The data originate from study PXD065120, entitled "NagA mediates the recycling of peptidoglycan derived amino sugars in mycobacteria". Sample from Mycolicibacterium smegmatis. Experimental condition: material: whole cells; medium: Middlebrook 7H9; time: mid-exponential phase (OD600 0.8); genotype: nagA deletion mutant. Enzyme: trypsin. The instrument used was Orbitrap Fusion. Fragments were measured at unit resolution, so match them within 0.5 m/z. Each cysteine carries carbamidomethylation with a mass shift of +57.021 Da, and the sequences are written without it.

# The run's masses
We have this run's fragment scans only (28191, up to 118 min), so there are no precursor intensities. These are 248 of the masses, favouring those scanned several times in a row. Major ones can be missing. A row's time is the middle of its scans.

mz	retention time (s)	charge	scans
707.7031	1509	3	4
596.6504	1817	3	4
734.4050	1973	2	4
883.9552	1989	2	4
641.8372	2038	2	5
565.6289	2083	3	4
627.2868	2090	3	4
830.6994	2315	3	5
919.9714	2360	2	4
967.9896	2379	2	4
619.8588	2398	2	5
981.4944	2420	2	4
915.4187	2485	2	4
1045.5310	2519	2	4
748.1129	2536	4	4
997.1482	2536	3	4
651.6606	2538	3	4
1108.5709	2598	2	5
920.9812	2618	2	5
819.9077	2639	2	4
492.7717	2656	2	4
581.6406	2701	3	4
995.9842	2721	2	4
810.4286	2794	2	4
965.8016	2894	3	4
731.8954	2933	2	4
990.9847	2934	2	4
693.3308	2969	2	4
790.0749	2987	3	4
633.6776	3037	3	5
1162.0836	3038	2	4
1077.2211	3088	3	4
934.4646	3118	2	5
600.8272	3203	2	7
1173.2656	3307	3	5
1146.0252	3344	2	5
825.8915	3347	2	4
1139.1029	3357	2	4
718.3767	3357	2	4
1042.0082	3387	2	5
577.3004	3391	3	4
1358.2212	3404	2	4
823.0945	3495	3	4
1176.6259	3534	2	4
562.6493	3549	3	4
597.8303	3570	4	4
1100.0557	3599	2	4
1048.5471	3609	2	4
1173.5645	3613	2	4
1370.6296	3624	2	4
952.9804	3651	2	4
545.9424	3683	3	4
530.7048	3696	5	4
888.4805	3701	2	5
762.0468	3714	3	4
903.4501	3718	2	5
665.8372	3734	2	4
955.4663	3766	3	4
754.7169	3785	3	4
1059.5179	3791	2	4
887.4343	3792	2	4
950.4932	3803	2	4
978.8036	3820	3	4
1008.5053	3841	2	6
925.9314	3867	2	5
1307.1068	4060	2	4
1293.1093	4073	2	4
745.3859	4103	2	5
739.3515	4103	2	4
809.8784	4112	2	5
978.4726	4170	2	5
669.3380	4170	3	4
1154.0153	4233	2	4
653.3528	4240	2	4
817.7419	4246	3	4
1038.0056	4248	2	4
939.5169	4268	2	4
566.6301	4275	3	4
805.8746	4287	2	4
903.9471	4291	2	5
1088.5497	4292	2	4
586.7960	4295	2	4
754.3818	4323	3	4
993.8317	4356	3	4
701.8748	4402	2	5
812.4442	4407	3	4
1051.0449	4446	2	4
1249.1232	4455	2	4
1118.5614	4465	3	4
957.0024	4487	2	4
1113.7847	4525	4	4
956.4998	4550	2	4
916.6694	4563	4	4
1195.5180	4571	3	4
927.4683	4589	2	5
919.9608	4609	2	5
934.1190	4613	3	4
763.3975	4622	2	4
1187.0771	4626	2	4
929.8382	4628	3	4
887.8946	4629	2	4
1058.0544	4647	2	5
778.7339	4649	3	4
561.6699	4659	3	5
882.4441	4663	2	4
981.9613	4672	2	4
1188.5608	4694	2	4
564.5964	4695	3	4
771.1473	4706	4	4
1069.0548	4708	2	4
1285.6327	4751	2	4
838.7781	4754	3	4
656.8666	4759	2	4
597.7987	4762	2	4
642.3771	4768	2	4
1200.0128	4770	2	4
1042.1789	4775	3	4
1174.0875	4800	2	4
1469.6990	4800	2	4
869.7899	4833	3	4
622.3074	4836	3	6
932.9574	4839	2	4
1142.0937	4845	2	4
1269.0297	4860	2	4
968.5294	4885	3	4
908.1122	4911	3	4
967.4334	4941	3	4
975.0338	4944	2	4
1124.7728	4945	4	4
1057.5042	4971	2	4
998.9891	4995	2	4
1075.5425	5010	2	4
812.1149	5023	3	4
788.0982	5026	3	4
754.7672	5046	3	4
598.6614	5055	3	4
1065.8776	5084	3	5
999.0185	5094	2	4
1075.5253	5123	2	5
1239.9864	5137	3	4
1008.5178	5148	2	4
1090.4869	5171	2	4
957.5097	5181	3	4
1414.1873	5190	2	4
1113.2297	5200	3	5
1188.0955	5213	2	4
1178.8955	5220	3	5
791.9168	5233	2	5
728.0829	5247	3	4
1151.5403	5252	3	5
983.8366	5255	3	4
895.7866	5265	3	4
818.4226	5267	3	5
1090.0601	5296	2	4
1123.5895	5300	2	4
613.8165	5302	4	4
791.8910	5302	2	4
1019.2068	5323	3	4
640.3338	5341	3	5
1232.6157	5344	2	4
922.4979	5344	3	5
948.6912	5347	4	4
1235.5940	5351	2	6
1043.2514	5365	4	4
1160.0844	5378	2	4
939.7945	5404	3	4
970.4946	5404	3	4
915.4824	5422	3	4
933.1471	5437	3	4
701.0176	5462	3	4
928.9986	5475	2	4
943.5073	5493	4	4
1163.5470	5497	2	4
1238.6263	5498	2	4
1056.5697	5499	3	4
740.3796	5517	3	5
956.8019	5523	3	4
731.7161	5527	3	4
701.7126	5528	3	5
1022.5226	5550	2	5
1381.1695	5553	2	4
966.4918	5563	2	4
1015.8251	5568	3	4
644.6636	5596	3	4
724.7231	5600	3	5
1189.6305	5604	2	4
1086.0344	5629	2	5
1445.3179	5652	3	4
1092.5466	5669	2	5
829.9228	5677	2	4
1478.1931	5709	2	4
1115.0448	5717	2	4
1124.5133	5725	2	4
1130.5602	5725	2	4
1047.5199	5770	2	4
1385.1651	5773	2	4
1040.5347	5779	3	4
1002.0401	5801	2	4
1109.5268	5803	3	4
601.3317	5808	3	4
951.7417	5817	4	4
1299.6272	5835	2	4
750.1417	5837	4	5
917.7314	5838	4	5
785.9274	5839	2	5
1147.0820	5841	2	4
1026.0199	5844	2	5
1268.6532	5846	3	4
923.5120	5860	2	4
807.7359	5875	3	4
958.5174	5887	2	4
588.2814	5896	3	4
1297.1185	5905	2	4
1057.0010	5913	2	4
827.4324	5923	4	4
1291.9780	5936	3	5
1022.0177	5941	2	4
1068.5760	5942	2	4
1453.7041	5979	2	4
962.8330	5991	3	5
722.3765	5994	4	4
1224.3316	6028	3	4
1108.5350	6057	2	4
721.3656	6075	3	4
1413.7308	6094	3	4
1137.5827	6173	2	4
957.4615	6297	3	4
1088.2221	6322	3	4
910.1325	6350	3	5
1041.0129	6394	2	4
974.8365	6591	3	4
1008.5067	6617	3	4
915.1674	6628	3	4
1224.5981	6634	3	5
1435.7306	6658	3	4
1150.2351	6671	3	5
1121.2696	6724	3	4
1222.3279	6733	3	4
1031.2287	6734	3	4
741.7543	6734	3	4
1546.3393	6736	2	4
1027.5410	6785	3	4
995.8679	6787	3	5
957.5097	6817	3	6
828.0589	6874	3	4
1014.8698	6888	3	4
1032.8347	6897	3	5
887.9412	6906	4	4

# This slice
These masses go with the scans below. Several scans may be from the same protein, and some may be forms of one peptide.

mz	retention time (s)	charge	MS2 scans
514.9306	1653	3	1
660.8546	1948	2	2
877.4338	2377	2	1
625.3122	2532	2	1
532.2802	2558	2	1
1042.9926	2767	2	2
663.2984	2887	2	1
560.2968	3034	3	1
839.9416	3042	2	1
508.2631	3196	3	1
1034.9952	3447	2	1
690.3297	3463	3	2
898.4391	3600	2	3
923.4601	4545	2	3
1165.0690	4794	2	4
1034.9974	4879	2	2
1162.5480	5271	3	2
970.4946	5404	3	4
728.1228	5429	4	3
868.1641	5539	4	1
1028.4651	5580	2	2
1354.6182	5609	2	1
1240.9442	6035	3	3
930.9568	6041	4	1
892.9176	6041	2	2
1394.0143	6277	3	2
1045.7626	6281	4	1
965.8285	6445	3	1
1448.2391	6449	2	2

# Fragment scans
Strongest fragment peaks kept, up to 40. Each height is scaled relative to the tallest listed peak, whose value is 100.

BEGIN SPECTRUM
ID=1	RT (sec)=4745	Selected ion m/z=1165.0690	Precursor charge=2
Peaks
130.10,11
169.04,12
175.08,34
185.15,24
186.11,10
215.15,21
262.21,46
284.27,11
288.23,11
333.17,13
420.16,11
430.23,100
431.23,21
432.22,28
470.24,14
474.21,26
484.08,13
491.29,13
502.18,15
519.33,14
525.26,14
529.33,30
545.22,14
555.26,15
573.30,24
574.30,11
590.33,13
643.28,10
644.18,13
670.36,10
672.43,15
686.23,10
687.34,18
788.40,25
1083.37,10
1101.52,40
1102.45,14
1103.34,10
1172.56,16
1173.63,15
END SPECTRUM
Annotation: 262.21 = y_2 +DK, 333.17 = y_3 +A, 430.23 = y_4 +P, 529.33 = y_5 +V, 788.40 = y_8 +GSD, 1101.52 = y_11 +PTD, 1172.56 = y_12 +A, 643.28 = y_13++ +L, 420.16 = b_4, 519.33 = b_5 +V, 590.33 = b_6 +A, 130.10 = y_1-NH3, 288.23 = b_3-H2O, 502.18 = b_5-NH3, 573.30 = b_6-NH3, 687.34 = b_7-NH3, 491.29 = a_5, 431.23 = y_4 isotope, 574.30 = b_6-NH3 isotope, 1102.45 = y_11 isotope, 1173.63 = y_12 isotope
Sequence: GTFNVANPVGSLAPTDGSDVPADK
Assignment confidence: secure, 99%
Protein: Leucine--tRNA ligase (leuS, A0R7H5)

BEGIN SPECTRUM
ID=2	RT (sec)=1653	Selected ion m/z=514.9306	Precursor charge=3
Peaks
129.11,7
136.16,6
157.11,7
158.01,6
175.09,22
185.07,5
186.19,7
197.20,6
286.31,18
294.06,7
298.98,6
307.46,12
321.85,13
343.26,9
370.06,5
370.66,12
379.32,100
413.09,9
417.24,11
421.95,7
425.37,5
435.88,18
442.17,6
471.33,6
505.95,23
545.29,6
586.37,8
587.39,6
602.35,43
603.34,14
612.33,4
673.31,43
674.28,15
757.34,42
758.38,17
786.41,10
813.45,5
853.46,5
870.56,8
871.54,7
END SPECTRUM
Annotation: 175.09 = y_1 +R, 417.24 = y_3 +IE, 545.29 = y_4 +Q, 602.35 = y_5 +G, 673.31 = y_6 +A, 786.41 = y_7 +L, 294.06 = b_2 +HR, 286.31 = b_4++ +YN, 321.85 = b_5++ +A, 757.34 = b_6 +D, 379.32 = b_6++, 870.56 = b_7 +L, 435.88 = b_7++, 471.33 = b_8++ +A, 157.11 = y_1-H2O, 853.46 = b_7-NH3, 136.16 = imm(Y), 603.34 = y_5 isotope, 674.28 = y_6 isotope, 758.38 = b_6 isotope
Sequence: HRYNADLAGQIER
Assignment confidence: secure, 99%
Protein: Leucine--tRNA ligase (leuS, A0R7H5)

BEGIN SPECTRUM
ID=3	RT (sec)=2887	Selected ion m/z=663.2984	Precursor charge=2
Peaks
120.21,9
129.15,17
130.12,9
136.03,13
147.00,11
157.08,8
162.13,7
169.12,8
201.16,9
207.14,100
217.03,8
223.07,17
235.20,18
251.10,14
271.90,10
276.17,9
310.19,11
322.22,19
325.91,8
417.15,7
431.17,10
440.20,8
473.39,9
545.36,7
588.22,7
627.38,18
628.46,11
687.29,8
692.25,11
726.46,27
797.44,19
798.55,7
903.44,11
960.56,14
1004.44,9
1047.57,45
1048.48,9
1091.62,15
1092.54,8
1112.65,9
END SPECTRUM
Annotation: 147.00 = y_1 +K, 310.19 = y_2 +Y, 473.39 = y_3 +Y, 588.22 = y_4 +D, 687.29 = y_5 +V, 903.44 = y_7 +TD, 1004.44 = y_8 +T, 1091.62 = y_9 +S, 235.20 = b_2 +SF, 322.22 = b_3 +S, 129.15 = y_1-H2O, 217.03 = b_2-H2O, 207.14 = a_2, 120.21 = imm(F), 136.03 = imm(Y), 1092.54 = y_9 isotope
Sequence: SFSTTDVDYYK
Assignment confidence: secure, 99%
Protein: Leucine--tRNA ligase (leuS, A0R7H5)

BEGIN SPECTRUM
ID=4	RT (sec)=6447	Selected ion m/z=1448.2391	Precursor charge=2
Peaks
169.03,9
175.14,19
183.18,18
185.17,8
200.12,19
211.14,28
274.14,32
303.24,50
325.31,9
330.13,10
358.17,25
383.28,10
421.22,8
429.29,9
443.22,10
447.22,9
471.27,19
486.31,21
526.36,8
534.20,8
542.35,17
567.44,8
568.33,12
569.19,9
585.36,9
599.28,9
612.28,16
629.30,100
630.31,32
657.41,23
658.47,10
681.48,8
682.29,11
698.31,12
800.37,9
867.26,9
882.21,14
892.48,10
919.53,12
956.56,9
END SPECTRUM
Annotation: 175.14 = y_1 +R, 303.24 = y_2 +Q, 629.30 = y_6, 325.31 = b_3 +QVP, 585.36 = b_5 +IF, 698.31 = b_6 +I, 612.28 = y_6-NH3, 211.14 = b_2-NH3, 421.22 = b_4-NH3, 567.44 = b_5-H2O, 568.33 = b_5-NH3, 681.48 = b_6-NH3, 200.12 = a_2, 630.31 = y_6 isotope
Sequence: QVPIFIADYVLAGYGTGAIM(ox)AVPGGDQR
Assignment confidence: uncertain, 60%
Protein: Leucine--tRNA ligase (leuS, A0R7H5), if the peptide is right

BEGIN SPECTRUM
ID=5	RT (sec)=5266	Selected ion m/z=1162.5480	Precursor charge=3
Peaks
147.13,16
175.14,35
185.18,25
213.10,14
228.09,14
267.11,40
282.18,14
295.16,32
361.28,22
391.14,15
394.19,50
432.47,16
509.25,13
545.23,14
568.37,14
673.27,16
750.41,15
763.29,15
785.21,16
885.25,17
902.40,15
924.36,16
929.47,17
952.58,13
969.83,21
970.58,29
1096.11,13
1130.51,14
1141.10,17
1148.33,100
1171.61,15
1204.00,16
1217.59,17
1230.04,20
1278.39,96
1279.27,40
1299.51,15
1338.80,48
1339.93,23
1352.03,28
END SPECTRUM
Annotation: 175.14 = y_1 +R, 1338.80 = y_12, 885.25 = y_16++, 1148.33 = y_22++, 1230.04 = y_23++ +Y, 1278.39 = y_24++ +P, 1352.03 = y_25++ +F, 295.16 = b_2 +M(ox)F, 394.19 = b_3 +V, 228.09 = y_2-H2O, 391.14 = y_3-H2O, 267.11 = a_2, 1339.93 = y_12 isotope
Sequence: M(ox)FVQDM(ox)FPYPSGDGLHVGHPLGYIATDVYAR
Assignment confidence: probable, 90%
Protein: Leucine--tRNA ligase (leuS, A0R7H5)

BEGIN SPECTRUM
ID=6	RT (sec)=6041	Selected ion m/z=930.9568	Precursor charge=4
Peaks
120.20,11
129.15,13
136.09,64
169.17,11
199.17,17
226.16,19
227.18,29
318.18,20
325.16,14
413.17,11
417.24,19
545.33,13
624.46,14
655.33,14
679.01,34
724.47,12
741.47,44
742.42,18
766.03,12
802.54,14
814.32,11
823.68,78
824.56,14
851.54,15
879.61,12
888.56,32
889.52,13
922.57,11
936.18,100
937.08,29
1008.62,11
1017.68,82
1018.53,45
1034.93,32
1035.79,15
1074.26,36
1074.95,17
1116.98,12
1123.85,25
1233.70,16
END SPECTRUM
Annotation: 318.18 = y_3 +NGK, 417.24 = y_4 +V, 545.33 = y_5 +Q, 741.47 = y_7 +PV, 888.56 = y_8 +F, 1233.70 = b_12, 766.03 = b_15++ +PEA, 823.68 = b_16++ +D, 936.18 = b_18++ +PQ, 624.46 = b_18+++, 679.01 = b_19+++ +Y, 1074.26 = b_20++ +L, 1123.85 = b_21++ +V, 129.15 = y_1-H2O, 1008.62 = b_19-H2O++, 724.47 = b_7 or y_7-NH3, 1017.68 = y_9 or b_19++, 120.20 = imm(F), 136.09 = imm(Y), 742.42 = y_7 isotope, 889.52 = y_8 isotope
Sequence: LGHDTSLAHGPFPEADPQYLVEDTIEFPVQVNGK
Assignment confidence: probable, 90%
Protein: Leucine--tRNA ligase (leuS, A0R7H5)

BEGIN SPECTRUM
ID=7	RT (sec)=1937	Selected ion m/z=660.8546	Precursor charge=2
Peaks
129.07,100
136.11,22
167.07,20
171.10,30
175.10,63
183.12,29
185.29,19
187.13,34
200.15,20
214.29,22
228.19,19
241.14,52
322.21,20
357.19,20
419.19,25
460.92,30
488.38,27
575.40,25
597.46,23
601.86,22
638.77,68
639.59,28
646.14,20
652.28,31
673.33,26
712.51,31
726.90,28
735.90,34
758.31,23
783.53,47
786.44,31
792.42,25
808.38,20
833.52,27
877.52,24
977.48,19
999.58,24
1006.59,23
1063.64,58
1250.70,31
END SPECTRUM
Annotation: 175.10 = y_1 +R, 322.21 = y_2 +F, 833.52 = y_7, 1063.64 = y_9 +TE, 488.38 = b_4, 673.33 = b_6 +AN, 786.44 = b_7 +I, 999.58 = b_9 +VN, 419.19 = y_3-NH3, 241.14 = b_2-NH3, 652.28 = precursor-H2O++
Sequence: TRTEANIVNFR
Assignment confidence: secure, 99%
Protein: Leucine--tRNA ligase (leuS, A0R7H5)

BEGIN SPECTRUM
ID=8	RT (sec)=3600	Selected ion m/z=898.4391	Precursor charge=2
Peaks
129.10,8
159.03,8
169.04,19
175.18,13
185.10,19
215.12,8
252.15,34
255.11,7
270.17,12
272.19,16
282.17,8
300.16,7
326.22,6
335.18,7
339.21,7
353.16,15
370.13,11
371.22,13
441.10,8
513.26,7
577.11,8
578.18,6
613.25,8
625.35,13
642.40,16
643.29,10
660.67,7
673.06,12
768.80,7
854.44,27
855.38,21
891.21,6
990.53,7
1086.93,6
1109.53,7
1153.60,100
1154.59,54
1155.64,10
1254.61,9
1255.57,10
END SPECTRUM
Annotation: 175.18 = y_1 +R, 272.19 = y_2 +P, 513.26 = y_4 +QI, 642.40 = y_5 +E, 854.44 = y_7 +PD, 1153.60 = y_10 +PTT, 1254.61 = y_11 +T, 370.13 = b_3 +(ac)-TEP, 441.10 = b_4 +A, 643.29 = b_6 +TT, 353.16 = b_3-NH3, 1255.57 = a_12, 625.35 = y_5-NH3 or b_6-H2O
Sequence: (ac)-TEPATTPTTPDEQIPR
Assignment confidence: secure, 99%
Protein: Leucine--tRNA ligase (leuS, A0R7H5)

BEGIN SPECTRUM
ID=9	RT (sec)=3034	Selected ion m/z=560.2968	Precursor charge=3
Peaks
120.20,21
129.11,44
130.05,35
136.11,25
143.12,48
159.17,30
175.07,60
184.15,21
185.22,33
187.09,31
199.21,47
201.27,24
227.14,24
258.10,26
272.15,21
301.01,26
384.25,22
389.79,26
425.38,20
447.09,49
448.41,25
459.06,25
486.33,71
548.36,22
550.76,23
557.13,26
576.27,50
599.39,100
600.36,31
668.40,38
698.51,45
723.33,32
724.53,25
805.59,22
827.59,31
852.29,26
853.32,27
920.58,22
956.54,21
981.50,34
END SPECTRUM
Annotation: 175.07 = y_1 +R, 447.09 = y_4 +SGK, 576.27 = y_5 +E, 723.33 = y_6 +F, 852.29 = y_7 +E, 981.50 = y_8 +E, 486.33 = b_4, 599.39 = b_5 +L, 698.51 = b_6 +V, 827.59 = b_7 +E, 956.54 = b_8 +E, 129.11 = a_1, 120.20 = imm(F), 600.36 = b_5 isotope
Sequence: RISELVEEFESGKR
Assignment confidence: secure, 99%
Protein: Leucine--tRNA ligase (leuS, A0R7H5)

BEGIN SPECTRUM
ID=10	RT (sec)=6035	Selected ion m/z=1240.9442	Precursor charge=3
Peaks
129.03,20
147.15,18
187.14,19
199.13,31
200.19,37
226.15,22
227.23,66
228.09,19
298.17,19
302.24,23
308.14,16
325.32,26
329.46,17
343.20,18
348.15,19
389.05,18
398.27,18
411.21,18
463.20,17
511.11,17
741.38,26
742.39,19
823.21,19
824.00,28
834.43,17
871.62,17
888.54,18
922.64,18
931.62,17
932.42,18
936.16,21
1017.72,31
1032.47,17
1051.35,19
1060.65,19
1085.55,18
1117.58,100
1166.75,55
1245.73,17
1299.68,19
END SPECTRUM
The same neutral mass as scan 6, at another charge and at about the same time. Shared peaks include that scan's b_16++, b_18++, y_7 and y_8.
Annotation: 147.15 = y_1 +K, 741.38 = y_7, 888.54 = y_8 +F, 308.14 = b_3 +LGH, 398.27 = b_8++, 932.42 = b_9 +H, 823.21 = b_16++, 936.16 = b_18++ +PQ, 1245.73 = b_23++, 129.03 = y_1-H2O, 187.14 = y_2-NH3, 1017.72 = b_19++ or y_9
Sequence: LGHDTSLAHGPFPEADPQYLVEDTIEFPVQVNGK
Assignment confidence: probable, 90%
Protein: Leucine--tRNA ligase (leuS, A0R7H5)

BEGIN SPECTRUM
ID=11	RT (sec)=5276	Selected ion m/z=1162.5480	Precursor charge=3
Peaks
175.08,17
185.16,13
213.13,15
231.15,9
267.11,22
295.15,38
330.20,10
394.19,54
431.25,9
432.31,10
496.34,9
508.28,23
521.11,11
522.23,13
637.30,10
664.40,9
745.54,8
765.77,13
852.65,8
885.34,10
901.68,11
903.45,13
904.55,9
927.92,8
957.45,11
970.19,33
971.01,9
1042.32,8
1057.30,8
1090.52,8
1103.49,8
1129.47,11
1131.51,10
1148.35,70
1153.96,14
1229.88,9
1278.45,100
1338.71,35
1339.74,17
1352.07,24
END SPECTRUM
The same precursor as scan 5 and at about the same time. Shared peaks include that scan's b_3, y_1, y_12, y_16++, y_22++, y_23++, y_24++ and y_25++.
Annotation: 175.08 = y_1 +R, 508.28 = y_4 +VYA, 1338.71 = y_12, 885.34 = y_16++, 970.19 = y_18++ +GL, 1148.35 = y_22++, 765.77 = y_22+++, 1229.88 = y_23++ +Y, 1278.45 = y_24++ +P, 852.65 = y_24+++, 1352.07 = y_25++ +F, 901.68 = y_25+++, 295.15 = b_2 +M(ox)F, 394.19 = b_3 +V, 522.23 = b_4 +Q, 637.30 = b_5 +D, 927.92 = b_16++, 1090.52 = y_21-H2O++, 267.11 = a_2, 1339.74 = y_12 isotope
Sequence: M(ox)FVQDM(ox)FPYPSGDGLHVGHPLGYIATDVYAR
Assignment confidence: probable, 90%
Protein: Leucine--tRNA ligase (leuS, A0R7H5)

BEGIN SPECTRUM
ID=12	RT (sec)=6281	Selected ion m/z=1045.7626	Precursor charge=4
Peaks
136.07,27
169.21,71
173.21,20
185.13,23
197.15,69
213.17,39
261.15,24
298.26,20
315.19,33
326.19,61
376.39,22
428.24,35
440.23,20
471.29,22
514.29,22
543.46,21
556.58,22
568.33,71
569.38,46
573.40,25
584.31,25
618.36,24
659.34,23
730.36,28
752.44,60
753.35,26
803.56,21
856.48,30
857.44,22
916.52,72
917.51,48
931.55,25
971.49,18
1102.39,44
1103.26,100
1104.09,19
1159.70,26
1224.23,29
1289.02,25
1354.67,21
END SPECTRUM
Annotation: 261.15 = y_2 +NK, 471.29 = y_4 +PL, 568.33 = y_5 +P, 752.44 = y_7 +PS, 803.56 = b_8, 916.52 = b_9 +L, 1354.67 = b_13, 136.07 = imm(Y), 753.35 = y_7 isotope, 917.51 = b_9 isotope
Sequence: AHPLPESALPVELPDVPDYSPVLFDPDDADSEPSPPLNK
Assignment confidence: uncertain, 60%
Protein: Leucine--tRNA ligase (leuS, A0R7H5), if the peptide is right

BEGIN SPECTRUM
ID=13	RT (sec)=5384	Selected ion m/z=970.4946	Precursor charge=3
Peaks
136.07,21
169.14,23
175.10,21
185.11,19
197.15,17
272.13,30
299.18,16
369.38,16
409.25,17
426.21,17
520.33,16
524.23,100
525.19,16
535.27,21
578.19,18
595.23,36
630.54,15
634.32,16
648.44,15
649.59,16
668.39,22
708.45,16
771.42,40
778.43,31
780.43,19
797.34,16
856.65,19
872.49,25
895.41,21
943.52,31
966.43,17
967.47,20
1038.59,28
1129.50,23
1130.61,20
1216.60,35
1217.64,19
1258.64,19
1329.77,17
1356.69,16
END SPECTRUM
Annotation: 175.10 = y_1 +R, 272.13 = y_2 +P, 409.25 = y_3 +H, 668.39 = y_6 +TGT, 895.41 = y_8 +VQ, 966.43 = y_9 +A, 1129.50 = y_10 +Y, 535.27 = b_5, 648.44 = b_6 +L, 967.47 = b_9 +GFD, 1038.59 = b_10 +A, 197.15 = b_2-NH3, 299.18 = a_3, 136.07 = imm(Y), 1130.61 = y_10 isotope
Sequence: NVLHALGFDAFGLPAEQYAVQTGTHPR
Assignment confidence: probable, 90%
Protein: Leucine--tRNA ligase (leuS, A0R7H5)

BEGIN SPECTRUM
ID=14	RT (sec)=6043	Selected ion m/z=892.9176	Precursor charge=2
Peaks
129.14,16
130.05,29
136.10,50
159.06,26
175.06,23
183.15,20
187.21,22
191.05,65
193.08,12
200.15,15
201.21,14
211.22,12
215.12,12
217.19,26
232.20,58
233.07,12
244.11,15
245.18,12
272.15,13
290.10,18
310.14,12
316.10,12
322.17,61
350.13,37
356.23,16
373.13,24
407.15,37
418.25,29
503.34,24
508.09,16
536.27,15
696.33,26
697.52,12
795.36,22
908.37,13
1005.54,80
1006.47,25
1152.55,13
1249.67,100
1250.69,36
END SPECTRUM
Annotation: 175.06 = y_1 +R, 232.20 = y_2 +G, 418.25 = y_4 +AD, 696.33 = y_6 +YD, 795.36 = y_7 +V, 908.37 = y_8 +I, 1005.54 = y_9 +P, 503.34 = y_9++, 1152.55 = y_10 +F, 1249.67 = y_11 +P, 350.13 = b_2 +YW, 407.15 = b_3 +G, 536.27 = b_4 +E, 215.12 = y_2-NH3, 322.17 = a_2, 159.06 = imm(W), 697.52 = y_6 isotope, 1006.47 = y_9 isotope, 1250.69 = y_11 isotope
Sequence: YWGEPFPIVYDADGR
Assignment confidence: secure, 99%
Protein: Leucine--tRNA ligase (leuS, A0R7H5)

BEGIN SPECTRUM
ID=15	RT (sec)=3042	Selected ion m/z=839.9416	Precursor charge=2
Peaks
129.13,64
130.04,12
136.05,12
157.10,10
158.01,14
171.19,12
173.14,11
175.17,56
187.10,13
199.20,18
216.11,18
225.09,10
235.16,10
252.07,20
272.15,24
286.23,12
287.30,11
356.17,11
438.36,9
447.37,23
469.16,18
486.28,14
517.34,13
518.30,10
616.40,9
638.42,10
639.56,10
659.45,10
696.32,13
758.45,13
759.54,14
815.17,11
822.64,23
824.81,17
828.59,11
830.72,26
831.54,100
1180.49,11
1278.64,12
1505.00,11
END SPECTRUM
Same neutral mass as scan 9, at another charge and at about the same time. The peaks in common include scan 9's b_4, y_1 and y_4.
Annotation: 175.17 = y_1 +R, 447.37 = y_4 +SGK, 486.28 = b_4, 1505.00 = b_13, 157.10 = y_1-H2O, 158.01 = y_1-NH3, 286.23 = y_2-NH3, 252.07 = b_2-H2O, 469.16 = b_4-NH3, 129.13 = a_1
Sequence: RISELVEEFESGKR
Assignment confidence: uncertain, 60%
Protein: Leucine--tRNA ligase (leuS, A0R7H5), if the peptide is right

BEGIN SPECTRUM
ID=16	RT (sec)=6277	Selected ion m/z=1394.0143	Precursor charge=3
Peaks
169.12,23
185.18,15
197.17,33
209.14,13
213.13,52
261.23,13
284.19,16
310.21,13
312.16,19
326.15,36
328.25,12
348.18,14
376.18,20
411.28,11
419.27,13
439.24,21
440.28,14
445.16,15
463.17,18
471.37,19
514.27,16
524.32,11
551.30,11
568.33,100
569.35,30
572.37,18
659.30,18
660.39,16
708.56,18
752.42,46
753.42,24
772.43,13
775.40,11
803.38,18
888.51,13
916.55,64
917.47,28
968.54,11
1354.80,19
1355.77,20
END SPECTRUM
Annotation: 261.23 = y_2 +NK, 471.37 = y_4 +PL, 568.33 = y_5 +P, 328.25 = y_6++ +S, 752.42 = y_7 +P, 968.54 = y_9 +SE, 209.14 = b_2 +AH, 419.27 = b_4 +PL, 803.38 = b_8, 916.55 = b_9 +L, 1354.80 = b_13, 551.30 = y_5-NH3, 775.40 = a_8, 888.51 = a_9, 569.35 = y_5 isotope, 753.42 = y_7 isotope, 917.47 = b_9 isotope
Sequence: AHPLPESALPVELPDVPDYSPVLFDPDDADSEPSPPLNK
Assignment confidence: probable, 90%
Protein: Leucine--tRNA ligase (leuS, A0R7H5)

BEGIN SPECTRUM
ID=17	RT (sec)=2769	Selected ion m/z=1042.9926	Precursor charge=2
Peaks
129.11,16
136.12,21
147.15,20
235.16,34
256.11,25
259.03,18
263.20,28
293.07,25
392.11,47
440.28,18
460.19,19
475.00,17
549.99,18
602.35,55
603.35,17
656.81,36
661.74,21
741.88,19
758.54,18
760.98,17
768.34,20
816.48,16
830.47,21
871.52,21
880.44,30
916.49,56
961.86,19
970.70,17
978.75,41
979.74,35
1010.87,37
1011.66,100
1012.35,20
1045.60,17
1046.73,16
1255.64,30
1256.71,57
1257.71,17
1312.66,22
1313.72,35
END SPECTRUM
Annotation: 147.15 = y_1 +K, 602.35 = y_5, 758.54 = y_6 +R, 916.49 = y_8 +AS, 1045.60 = y_9 +E, 1255.64 = y_11 +PL, 1312.66 = y_12 +G, 656.81 = y_12++, 263.20 = b_2 +VY, 392.11 = b_3 +E, 830.47 = b_7, 129.11 = y_1-H2O, 235.16 = a_2, 136.12 = imm(Y), 603.35 = y_5 isotope
Sequence: VYEM(ox)SM(ox)GPLEASRPWATK
Assignment confidence: secure, 99%
Protein: Leucine--tRNA ligase (leuS, A0R7H5)

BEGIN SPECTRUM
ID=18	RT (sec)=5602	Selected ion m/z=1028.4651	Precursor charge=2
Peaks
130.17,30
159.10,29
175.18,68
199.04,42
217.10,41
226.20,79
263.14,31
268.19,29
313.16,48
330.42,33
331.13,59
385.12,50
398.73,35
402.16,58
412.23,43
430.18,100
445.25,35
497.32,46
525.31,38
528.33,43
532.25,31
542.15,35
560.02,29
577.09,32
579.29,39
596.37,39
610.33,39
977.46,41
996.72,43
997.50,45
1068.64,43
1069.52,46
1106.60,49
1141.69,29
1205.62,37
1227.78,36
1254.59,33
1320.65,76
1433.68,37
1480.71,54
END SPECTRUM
Annotation: 175.18 = y_1 +R, 997.50 = y_8, 1068.64 = y_9 +A, 1254.59 = y_10 +W, 217.10 = b_2 +DT, 331.13 = b_3 +N, 430.18 = b_4 +V, 199.04 = b_2-H2O, 313.16 = b_3-H2O, 412.23 = b_4-H2O, 560.02 = b_5-NH3, 159.10 = imm(W)
Sequence: DTNVM(ox)PQWAGSSWYELR
Assignment confidence: secure, 99%
Protein: Leucine--tRNA ligase (leuS, A0R7H5)

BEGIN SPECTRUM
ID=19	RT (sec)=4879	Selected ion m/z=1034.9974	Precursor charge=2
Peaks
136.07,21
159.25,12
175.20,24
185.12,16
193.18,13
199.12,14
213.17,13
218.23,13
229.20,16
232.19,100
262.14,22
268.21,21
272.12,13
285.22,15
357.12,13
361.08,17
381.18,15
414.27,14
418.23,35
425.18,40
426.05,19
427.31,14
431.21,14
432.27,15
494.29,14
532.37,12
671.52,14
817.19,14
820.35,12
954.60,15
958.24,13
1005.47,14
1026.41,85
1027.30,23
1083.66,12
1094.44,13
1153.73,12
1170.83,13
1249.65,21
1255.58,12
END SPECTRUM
Against scan 14, this peptide measures about 284.16 Da heavier. Shared peaks include scan 14's y_1, y_2, y_4, y_9 and y_11. Moved by the same mass: scan 14's b_4 to 820.35 (b_6 here).
Annotation: 175.20 = y_1 +R, 232.19 = y_2 +G, 418.23 = y_4 +AD, 1005.47 = y_9, 1249.65 = y_11 +PF, 285.22 = b_2 +QR, 820.35 = b_6, 494.29 = y_9-H2O++, 268.21 = b_2-NH3, 431.21 = b_3-NH3, 1026.41 = precursor-H2O++, 136.07 = imm(Y), 159.25 = imm(W)
Sequence: QRYWGEPFPIVYDADGR
Assignment confidence: probable, 90%
Protein: Leucine--tRNA ligase (leuS, A0R7H5)

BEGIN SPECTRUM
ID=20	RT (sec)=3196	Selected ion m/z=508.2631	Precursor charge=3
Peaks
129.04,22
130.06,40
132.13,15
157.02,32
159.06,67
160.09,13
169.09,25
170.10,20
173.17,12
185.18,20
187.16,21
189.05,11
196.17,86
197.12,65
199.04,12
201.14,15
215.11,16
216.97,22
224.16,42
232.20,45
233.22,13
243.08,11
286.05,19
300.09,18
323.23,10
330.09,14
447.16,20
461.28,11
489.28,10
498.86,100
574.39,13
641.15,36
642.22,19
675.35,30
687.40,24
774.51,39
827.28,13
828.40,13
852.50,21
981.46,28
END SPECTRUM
Against scan 9, the neutral mass is about 156.10 Da lighter. Shared peaks include that scan's y_4, y_7 and y_8. Shifted by that mass: scan 9's b_4 to 330.09 (b_3 here).
Annotation: 447.16 = y_4, 224.16 = y_4++, 852.50 = y_7 +EFE, 981.46 = y_8 +E, 201.14 = b_2 +IS, 330.09 = b_3 +E, 157.02 = y_1-H2O, 173.17 = a_2
Sequence: ISELVEEFESGKR
Assignment confidence: probable, 90%
Protein: Leucine--tRNA ligase (leuS, A0R7H5)

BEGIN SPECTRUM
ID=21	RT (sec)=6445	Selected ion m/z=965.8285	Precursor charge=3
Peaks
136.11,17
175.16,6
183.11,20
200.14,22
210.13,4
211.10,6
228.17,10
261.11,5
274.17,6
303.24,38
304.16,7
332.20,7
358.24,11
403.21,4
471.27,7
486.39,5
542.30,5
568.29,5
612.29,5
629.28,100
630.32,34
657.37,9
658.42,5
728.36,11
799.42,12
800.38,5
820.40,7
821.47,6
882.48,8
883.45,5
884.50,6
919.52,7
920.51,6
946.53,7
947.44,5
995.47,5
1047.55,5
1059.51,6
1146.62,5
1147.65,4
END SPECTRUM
Annotation: 175.16 = y_1 +R, 303.24 = y_2 +Q, 629.28 = y_6, 728.36 = y_7 +V, 799.42 = y_8 +A, 946.53 = y_9 +M(ox), 1059.51 = y_10 +I, 228.17 = b_2 +QV, 884.50 = b_8, 1047.55 = b_9 +Y, 1146.62 = b_10 +V, 612.29 = y_6-NH3, 211.10 = b_2-NH3, 568.29 = b_5-NH3, 200.14 = a_2, 136.11 = imm(Y), 630.32 = y_6 isotope, 800.38 = y_8 isotope, 947.44 = y_9 isotope, 1147.65 = b_10 isotope
Sequence: QVPIFIADYVLAGYGTGAIM(ox)AVPGGDQR
Assignment confidence: probable, 90%
Protein: Leucine--tRNA ligase (leuS, A0R7H5)

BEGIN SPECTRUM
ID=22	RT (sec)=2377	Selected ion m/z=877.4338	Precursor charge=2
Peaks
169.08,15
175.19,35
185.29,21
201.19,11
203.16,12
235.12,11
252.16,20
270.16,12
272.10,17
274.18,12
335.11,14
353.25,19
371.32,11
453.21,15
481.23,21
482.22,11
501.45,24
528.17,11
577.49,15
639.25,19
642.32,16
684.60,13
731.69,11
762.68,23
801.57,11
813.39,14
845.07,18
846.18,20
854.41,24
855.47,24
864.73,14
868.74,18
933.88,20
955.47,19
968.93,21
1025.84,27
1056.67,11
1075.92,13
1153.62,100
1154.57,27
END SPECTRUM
Compared with scan 8, this peptide measures about 42.01 Da lighter. Shared peaks include scan 8's y_1, y_2, y_5, y_7 and y_10.
Annotation: 175.19 = y_1 +R, 272.10 = y_2 +P, 642.32 = y_5 +EQI, 854.41 = y_7 +PD, 955.47 = y_8 +T, 1153.62 = y_10 +PT, 577.49 = y_10++, 203.16 = a_2, 1154.57 = y_10 isotope
Sequence: TEPATTPTTPDEQIPR
Assignment confidence: secure, 99%
Protein: Leucine--tRNA ligase (leuS, A0R7H5)

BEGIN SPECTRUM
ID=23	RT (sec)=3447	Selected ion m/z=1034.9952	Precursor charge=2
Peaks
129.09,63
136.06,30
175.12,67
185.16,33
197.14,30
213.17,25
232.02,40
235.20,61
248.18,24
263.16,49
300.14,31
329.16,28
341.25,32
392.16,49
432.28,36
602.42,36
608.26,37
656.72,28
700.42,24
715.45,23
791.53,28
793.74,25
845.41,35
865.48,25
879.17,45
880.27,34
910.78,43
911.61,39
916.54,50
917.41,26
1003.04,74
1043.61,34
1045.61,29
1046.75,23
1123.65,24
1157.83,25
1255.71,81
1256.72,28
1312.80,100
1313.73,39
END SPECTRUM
Against scan 17, the neutral mass is about 15.99 Da lighter. Shared peaks include scan 17's b_2, b_3, y_5, y_8, y_9, y_11, y_12 and y_12++.
Annotation: 248.18 = y_2 +TK, 602.42 = y_5 +PWA, 845.41 = y_7 +SR, 916.54 = y_8 +A, 1045.61 = y_9 +E, 1255.71 = y_11 +PL, 1312.80 = y_12 +G, 656.72 = y_12++, 263.16 = b_2 +VY, 392.16 = b_3 +E, 129.09 = y_1-H2O, 608.26 = b_5-H2O, 235.20 = a_2, 136.06 = imm(Y), 917.41 = y_8 isotope, 1046.75 = y_9 isotope, 1256.72 = y_11 isotope, 1313.73 = y_12 isotope
Sequence: VYEM(ox)SMGPLEASRPWATK
Assignment confidence: probable, 85%
Runners-up: VYEMSM(ox)GPLEASRPWATK (outside chance, 15%)
Too few site-determining ions to place the modification firmly.
Protein: Leucine--tRNA ligase (leuS, A0R7H5)

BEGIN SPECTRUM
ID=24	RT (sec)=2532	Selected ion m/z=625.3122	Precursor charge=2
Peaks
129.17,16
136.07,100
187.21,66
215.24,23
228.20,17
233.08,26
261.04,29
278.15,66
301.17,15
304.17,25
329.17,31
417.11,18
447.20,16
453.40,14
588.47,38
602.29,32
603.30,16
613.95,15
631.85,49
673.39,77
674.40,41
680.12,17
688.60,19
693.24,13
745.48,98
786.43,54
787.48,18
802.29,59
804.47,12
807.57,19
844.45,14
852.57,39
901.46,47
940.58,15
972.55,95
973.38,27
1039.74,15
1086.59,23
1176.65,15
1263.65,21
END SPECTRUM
Relative to scan 2, this peptide measures about 293.16 Da lighter. Recurring here: scan 2's y_3, y_5, y_6 and y_7.
Annotation: 304.17 = y_2 +ER, 417.11 = y_3 +I, 602.29 = y_5 +GQ, 673.39 = y_6 +A, 786.43 = y_7 +L, 901.46 = y_8 +D, 972.55 = y_9 +A, 1086.59 = y_10 +N, 278.15 = b_2 +YN, 261.04 = b_2-NH3, 447.20 = b_4-NH3, 603.30 = y_5 isotope, 674.40 = y_6 isotope, 787.48 = y_7 isotope, 973.38 = y_9 isotope
Sequence: YNADLAGQIER
Assignment confidence: secure, 99%
Protein: Leucine--tRNA ligase (leuS, A0R7H5)

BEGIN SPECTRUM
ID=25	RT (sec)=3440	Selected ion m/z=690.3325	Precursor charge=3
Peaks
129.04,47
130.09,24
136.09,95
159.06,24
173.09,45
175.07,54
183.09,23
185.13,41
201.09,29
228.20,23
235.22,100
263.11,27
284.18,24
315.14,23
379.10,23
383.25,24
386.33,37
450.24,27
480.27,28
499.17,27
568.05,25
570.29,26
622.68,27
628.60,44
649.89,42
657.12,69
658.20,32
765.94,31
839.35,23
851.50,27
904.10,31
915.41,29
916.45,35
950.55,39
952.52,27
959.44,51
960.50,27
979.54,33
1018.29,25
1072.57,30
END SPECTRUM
The same neutral mass as scan 23, at another charge and at about the same time. The peaks in common include scan 23's b_2, y_8 and y_12++.
Annotation: 916.45 = y_8, 628.60 = y_11++ +PLE, 657.12 = y_12++ +G, 765.94 = y_14++ +SM, 839.35 = y_15++ +M(ox), 904.10 = y_16++ +E, 263.11 = b_2 +VY, 129.04 = y_1-H2O, 235.22 = a_2, 136.09 = imm(Y), 159.06 = imm(W)
Sequence: VYEM(ox)SMGPLEASRPWATK
Assignment confidence: favoured, 80%
Runners-up: VYEMSM(ox)GPLEASRPWATK (outside chance, 5%)
Too few site-determining ions to place the modification firmly.
Protein: Leucine--tRNA ligase (leuS, A0R7H5)

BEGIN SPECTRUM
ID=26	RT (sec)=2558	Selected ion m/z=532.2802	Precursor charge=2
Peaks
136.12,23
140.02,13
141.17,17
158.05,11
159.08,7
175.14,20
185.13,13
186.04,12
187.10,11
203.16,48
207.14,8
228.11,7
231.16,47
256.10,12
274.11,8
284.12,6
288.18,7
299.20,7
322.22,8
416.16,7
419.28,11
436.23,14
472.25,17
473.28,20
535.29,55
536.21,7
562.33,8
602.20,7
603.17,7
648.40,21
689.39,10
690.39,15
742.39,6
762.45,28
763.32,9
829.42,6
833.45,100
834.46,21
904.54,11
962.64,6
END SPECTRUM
Compared with scan 7, this peptide measures about 257.15 Da lighter. Shared peaks include scan 7's y_1, y_2 and y_7. Shifted by that mass: scan 7's b_4 to 231.16 (b_2 here), b_6 to 416.16 (b_4 here), b_9 to 742.39 (b_7 here).
Annotation: 175.14 = y_1 +R, 322.22 = y_2 +F, 436.23 = y_3 +N, 535.29 = y_4 +V, 648.40 = y_5 +I, 762.45 = y_6 +N, 833.45 = y_7 +A, 962.64 = y_8 +E, 231.16 = b_2 +TE, 416.16 = b_4 +AN, 742.39 = b_7 +IVN, 158.05 = y_1-NH3, 419.28 = y_3-NH3, 284.12 = b_3-H2O, 203.16 = a_2, 274.11 = a_3, 536.21 = y_4 isotope, 763.32 = y_6 isotope, 834.46 = y_7 isotope
Sequence: TEANIVNFR
Assignment confidence: secure, 99%
Protein: Leucine--tRNA ligase (leuS, A0R7H5)

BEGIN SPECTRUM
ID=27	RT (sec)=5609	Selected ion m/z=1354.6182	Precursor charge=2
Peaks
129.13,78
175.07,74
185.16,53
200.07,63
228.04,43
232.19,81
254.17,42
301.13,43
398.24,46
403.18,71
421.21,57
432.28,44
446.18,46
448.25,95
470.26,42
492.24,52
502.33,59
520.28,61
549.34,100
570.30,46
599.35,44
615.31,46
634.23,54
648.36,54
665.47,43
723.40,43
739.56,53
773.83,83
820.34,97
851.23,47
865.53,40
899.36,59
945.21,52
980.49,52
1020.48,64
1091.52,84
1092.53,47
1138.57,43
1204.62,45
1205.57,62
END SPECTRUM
Annotation: 175.07 = y_1 +R, 232.19 = y_2 +G, 448.25 = y_4 +SE, 549.34 = y_5 +T, 648.36 = y_6 +V, 1020.48 = y_9 +NEE, 1091.52 = y_10 +A, 1204.62 = y_11 +L, 945.21 = y_18++, 421.21 = b_4, 520.28 = b_5 +V, 634.23 = b_6 +N, 820.34 = b_7 +W, 980.49 = b_8 +C, 403.18 = b_4-H2O, 492.24 = a_5, 1092.53 = y_10 isotope
Sequence: ADSM(ox)VNWCPGLGTVLANEEVTSEGR
Assignment confidence: secure, 99%
Protein: Leucine--tRNA ligase (leuS, A0R7H5)

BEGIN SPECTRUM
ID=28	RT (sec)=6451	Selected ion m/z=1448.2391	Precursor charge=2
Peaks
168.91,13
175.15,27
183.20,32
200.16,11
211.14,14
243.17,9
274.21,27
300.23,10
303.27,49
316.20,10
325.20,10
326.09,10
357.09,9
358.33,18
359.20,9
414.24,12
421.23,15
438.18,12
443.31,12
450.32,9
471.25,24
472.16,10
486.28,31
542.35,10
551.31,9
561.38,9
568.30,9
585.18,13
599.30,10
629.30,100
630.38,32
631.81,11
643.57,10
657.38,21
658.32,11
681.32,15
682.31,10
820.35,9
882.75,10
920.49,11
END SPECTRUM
Same neutral mass as scan 21, at another charge and at about the same time. The peaks in common include that scan's y_1, y_2 and y_6.
Annotation: 175.15 = y_1 +R, 303.27 = y_2 +Q, 629.30 = y_6, 325.20 = b_3 +QVP, 438.18 = b_4 +I, 585.18 = b_5 +F, 211.14 = b_2-NH3, 421.23 = b_4-NH3, 568.30 = b_5-NH3, 681.32 = b_6-NH3, 200.16 = a_2, 630.38 = y_6 isotope
Sequence: QVPIFIADYVLAGYGTGAIM(ox)AVPGGDQR
Assignment confidence: uncertain, 60%
Protein: Leucine--tRNA ligase (leuS, A0R7H5), if the peptide is right

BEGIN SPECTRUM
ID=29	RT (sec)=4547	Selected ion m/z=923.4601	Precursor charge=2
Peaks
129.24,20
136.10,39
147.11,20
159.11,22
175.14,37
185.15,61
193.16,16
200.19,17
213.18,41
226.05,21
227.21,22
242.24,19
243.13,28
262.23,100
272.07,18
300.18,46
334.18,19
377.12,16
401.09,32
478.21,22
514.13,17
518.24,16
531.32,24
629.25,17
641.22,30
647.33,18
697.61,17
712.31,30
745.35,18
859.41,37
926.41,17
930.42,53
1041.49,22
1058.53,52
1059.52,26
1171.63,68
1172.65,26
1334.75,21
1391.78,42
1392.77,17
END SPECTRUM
Annotation: 175.14 = y_1 +R, 262.23 = y_2 +S, 377.12 = y_3 +D, 478.21 = y_4 +T, 641.22 = y_5 +Y, 712.31 = y_6 +A, 859.41 = y_7 +F, 930.42 = y_8 +A, 1058.53 = y_9 +Q, 1171.63 = y_10 +I, 1334.75 = y_11 +Y, 1391.78 = y_12 +G, 213.18 = b_2 +LV, 1041.49 = y_9-NH3, 185.15 = a_2, 647.33 = a_6, 136.10 = imm(Y), 1059.52 = y_9 isotope, 1172.65 = y_10 isotope, 1392.77 = y_12 isotope
Sequence: LVNQGYIQAFAYTDSR
Assignment confidence: secure, 99%
Protein: Leucine--tRNA ligase (leuS, A0R7H5)

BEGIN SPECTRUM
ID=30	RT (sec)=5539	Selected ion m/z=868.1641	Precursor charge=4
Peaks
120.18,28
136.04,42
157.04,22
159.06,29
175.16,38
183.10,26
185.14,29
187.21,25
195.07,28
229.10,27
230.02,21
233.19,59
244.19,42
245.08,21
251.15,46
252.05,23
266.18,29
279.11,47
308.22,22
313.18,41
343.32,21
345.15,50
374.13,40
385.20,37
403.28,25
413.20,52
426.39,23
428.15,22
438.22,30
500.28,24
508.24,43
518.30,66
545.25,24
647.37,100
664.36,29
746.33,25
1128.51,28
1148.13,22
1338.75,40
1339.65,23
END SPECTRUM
Relative to scan 5, this peptide measures about 15.99 Da lighter. The peaks in common include that scan's y_1, y_12 and y_22++. Shifted by that mass: that scan's b_2 to 279.11.
Annotation: 175.16 = y_1 +R, 508.24 = y_4 +VYA, 1128.51 = y_10, 1338.75 = y_12 +PL, 647.37 = y_18+++, 1148.13 = y_22++, 279.11 = b_2 +MF, 157.04 = y_1-H2O, 229.10 = y_2-NH3, 251.15 = a_2, 120.18 = imm(F), 136.04 = imm(Y), 1339.65 = y_12 isotope
Sequence: MFVQDM(ox)FPYPSGDGLHVGHPLGYIATDVYAR
Assignment confidence: uncertain, 60%
Protein: Leucine--tRNA ligase (leuS, A0R7H5), if the peptide is right

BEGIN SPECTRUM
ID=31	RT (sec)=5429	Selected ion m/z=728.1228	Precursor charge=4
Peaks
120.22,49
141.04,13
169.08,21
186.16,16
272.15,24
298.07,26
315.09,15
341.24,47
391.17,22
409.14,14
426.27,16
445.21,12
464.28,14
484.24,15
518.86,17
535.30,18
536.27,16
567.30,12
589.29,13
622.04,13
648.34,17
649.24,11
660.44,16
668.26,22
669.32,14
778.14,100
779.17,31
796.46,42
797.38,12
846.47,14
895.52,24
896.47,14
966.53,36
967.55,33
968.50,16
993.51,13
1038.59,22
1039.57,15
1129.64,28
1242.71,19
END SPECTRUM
Same neutral mass as scan 13, at another charge. The peaks in common include scan 13's b_6, b_10, y_2, y_3, y_6, y_8, y_9 and y_10.
Annotation: 272.15 = y_2 +PR, 409.14 = y_3 +H, 567.30 = y_5 +GT, 668.26 = y_6 +T, 796.46 = y_7 +Q, 895.52 = y_8 +V, 966.53 = y_9 +A, 1129.64 = y_10 +Y, 778.14 = y_14++, 464.28 = b_4, 535.30 = b_5 +A, 648.34 = b_6 +L, 1038.59 = b_10, 1242.71 = b_12 +FG, 622.04 = b_12++, 391.17 = y_3-H2O, 186.16 = a_2, 484.24 = b_9++ or y_9++, 120.22 = imm(F), 797.38 = y_7 isotope, 896.47 = y_8 isotope, 1039.57 = b_10 isotope
Sequence: NVLHALGFDAFGLPAEQYAVQTGTHPR
Assignment confidence: secure, 99%
Protein: Leucine--tRNA ligase (leuS, A0R7H5)

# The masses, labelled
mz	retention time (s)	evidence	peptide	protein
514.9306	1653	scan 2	HRYNADLAGQIER	leuS
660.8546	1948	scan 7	TRTEANIVNFR	leuS
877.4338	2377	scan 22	TEPATTPTTPDEQIPR	leuS
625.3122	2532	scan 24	YNADLAGQIER	leuS
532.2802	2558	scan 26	TEANIVNFR	leuS
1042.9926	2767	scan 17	VYEM(ox)SM(ox)GPLEASRPWATK	leuS
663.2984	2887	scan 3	SFSTTDVDYYK	leuS
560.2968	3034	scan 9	RISELVEEFESGKR	leuS
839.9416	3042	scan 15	RISELVEEFESGKR (uncertain)	leuS, if the peptide is right
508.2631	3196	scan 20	ISELVEEFESGKR	leuS
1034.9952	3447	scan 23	VYEM(ox)SMGPLEASRPWATK (site uncertain)	leuS
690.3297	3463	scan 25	VYEM(ox)SMGPLEASRPWATK (site uncertain)	leuS
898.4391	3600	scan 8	(ac)-TEPATTPTTPDEQIPR	leuS
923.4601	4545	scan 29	LVNQGYIQAFAYTDSR	leuS
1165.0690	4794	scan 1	GTFNVANPVGSLAPTDGSDVPADK	leuS
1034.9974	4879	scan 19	QRYWGEPFPIVYDADGR	leuS
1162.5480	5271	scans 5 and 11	M(ox)FVQDM(ox)FPYPSGDGLHVGHPLGYIATDVYAR	leuS
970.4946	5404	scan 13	NVLHALGFDAFGLPAEQYAVQTGTHPR	leuS
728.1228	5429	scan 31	NVLHALGFDAFGLPAEQYAVQTGTHPR	leuS
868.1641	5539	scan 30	MFVQDM(ox)FPYPSGDGLHVGHPLGYIATDVYAR (uncertain)	leuS, if the peptide is right
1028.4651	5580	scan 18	DTNVM(ox)PQWAGSSWYELR	leuS
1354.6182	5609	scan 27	ADSM(ox)VNWCPGLGTVLANEEVTSEGR	leuS
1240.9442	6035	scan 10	LGHDTSLAHGPFPEADPQYLVEDTIEFPVQVNGK	leuS
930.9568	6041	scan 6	LGHDTSLAHGPFPEADPQYLVEDTIEFPVQVNGK	leuS
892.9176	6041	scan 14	YWGEPFPIVYDADGR	leuS
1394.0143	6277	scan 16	AHPLPESALPVELPDVPDYSPVLFDPDDADSEPSPPLNK	leuS
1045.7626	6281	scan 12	AHPLPESALPVELPDVPDYSPVLFDPDDADSEPSPPLNK (uncertain)	leuS, if the peptide is right
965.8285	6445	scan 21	QVPIFIADYVLAGYGTGAIM(ox)AVPGGDQR	leuS
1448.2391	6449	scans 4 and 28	QVPIFIADYVLAGYGTGAIM(ox)AVPGGDQR (uncertain)	leuS, if the peptide is right

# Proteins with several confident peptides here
- Scans 1, 2, 3, 5, 6, 7, 8, 9, 10, 11, 13, 14, 16, 17, 18, 19, 20, 21, 22, 23, 24, 25, 26, 27, 29 and 31: 20 peptides of Leucine--tRNA ligase (leuS, A0R7H5). These scans cover residues 2-30, 40-94, 102-139, 154-164, 187-200, 229-253, 408-435, 511-566, 587-603, 677-692, 750-767 and 870-903 of its 953 residues. Scans 4, 12, 15, 28 and 30 may belong here too.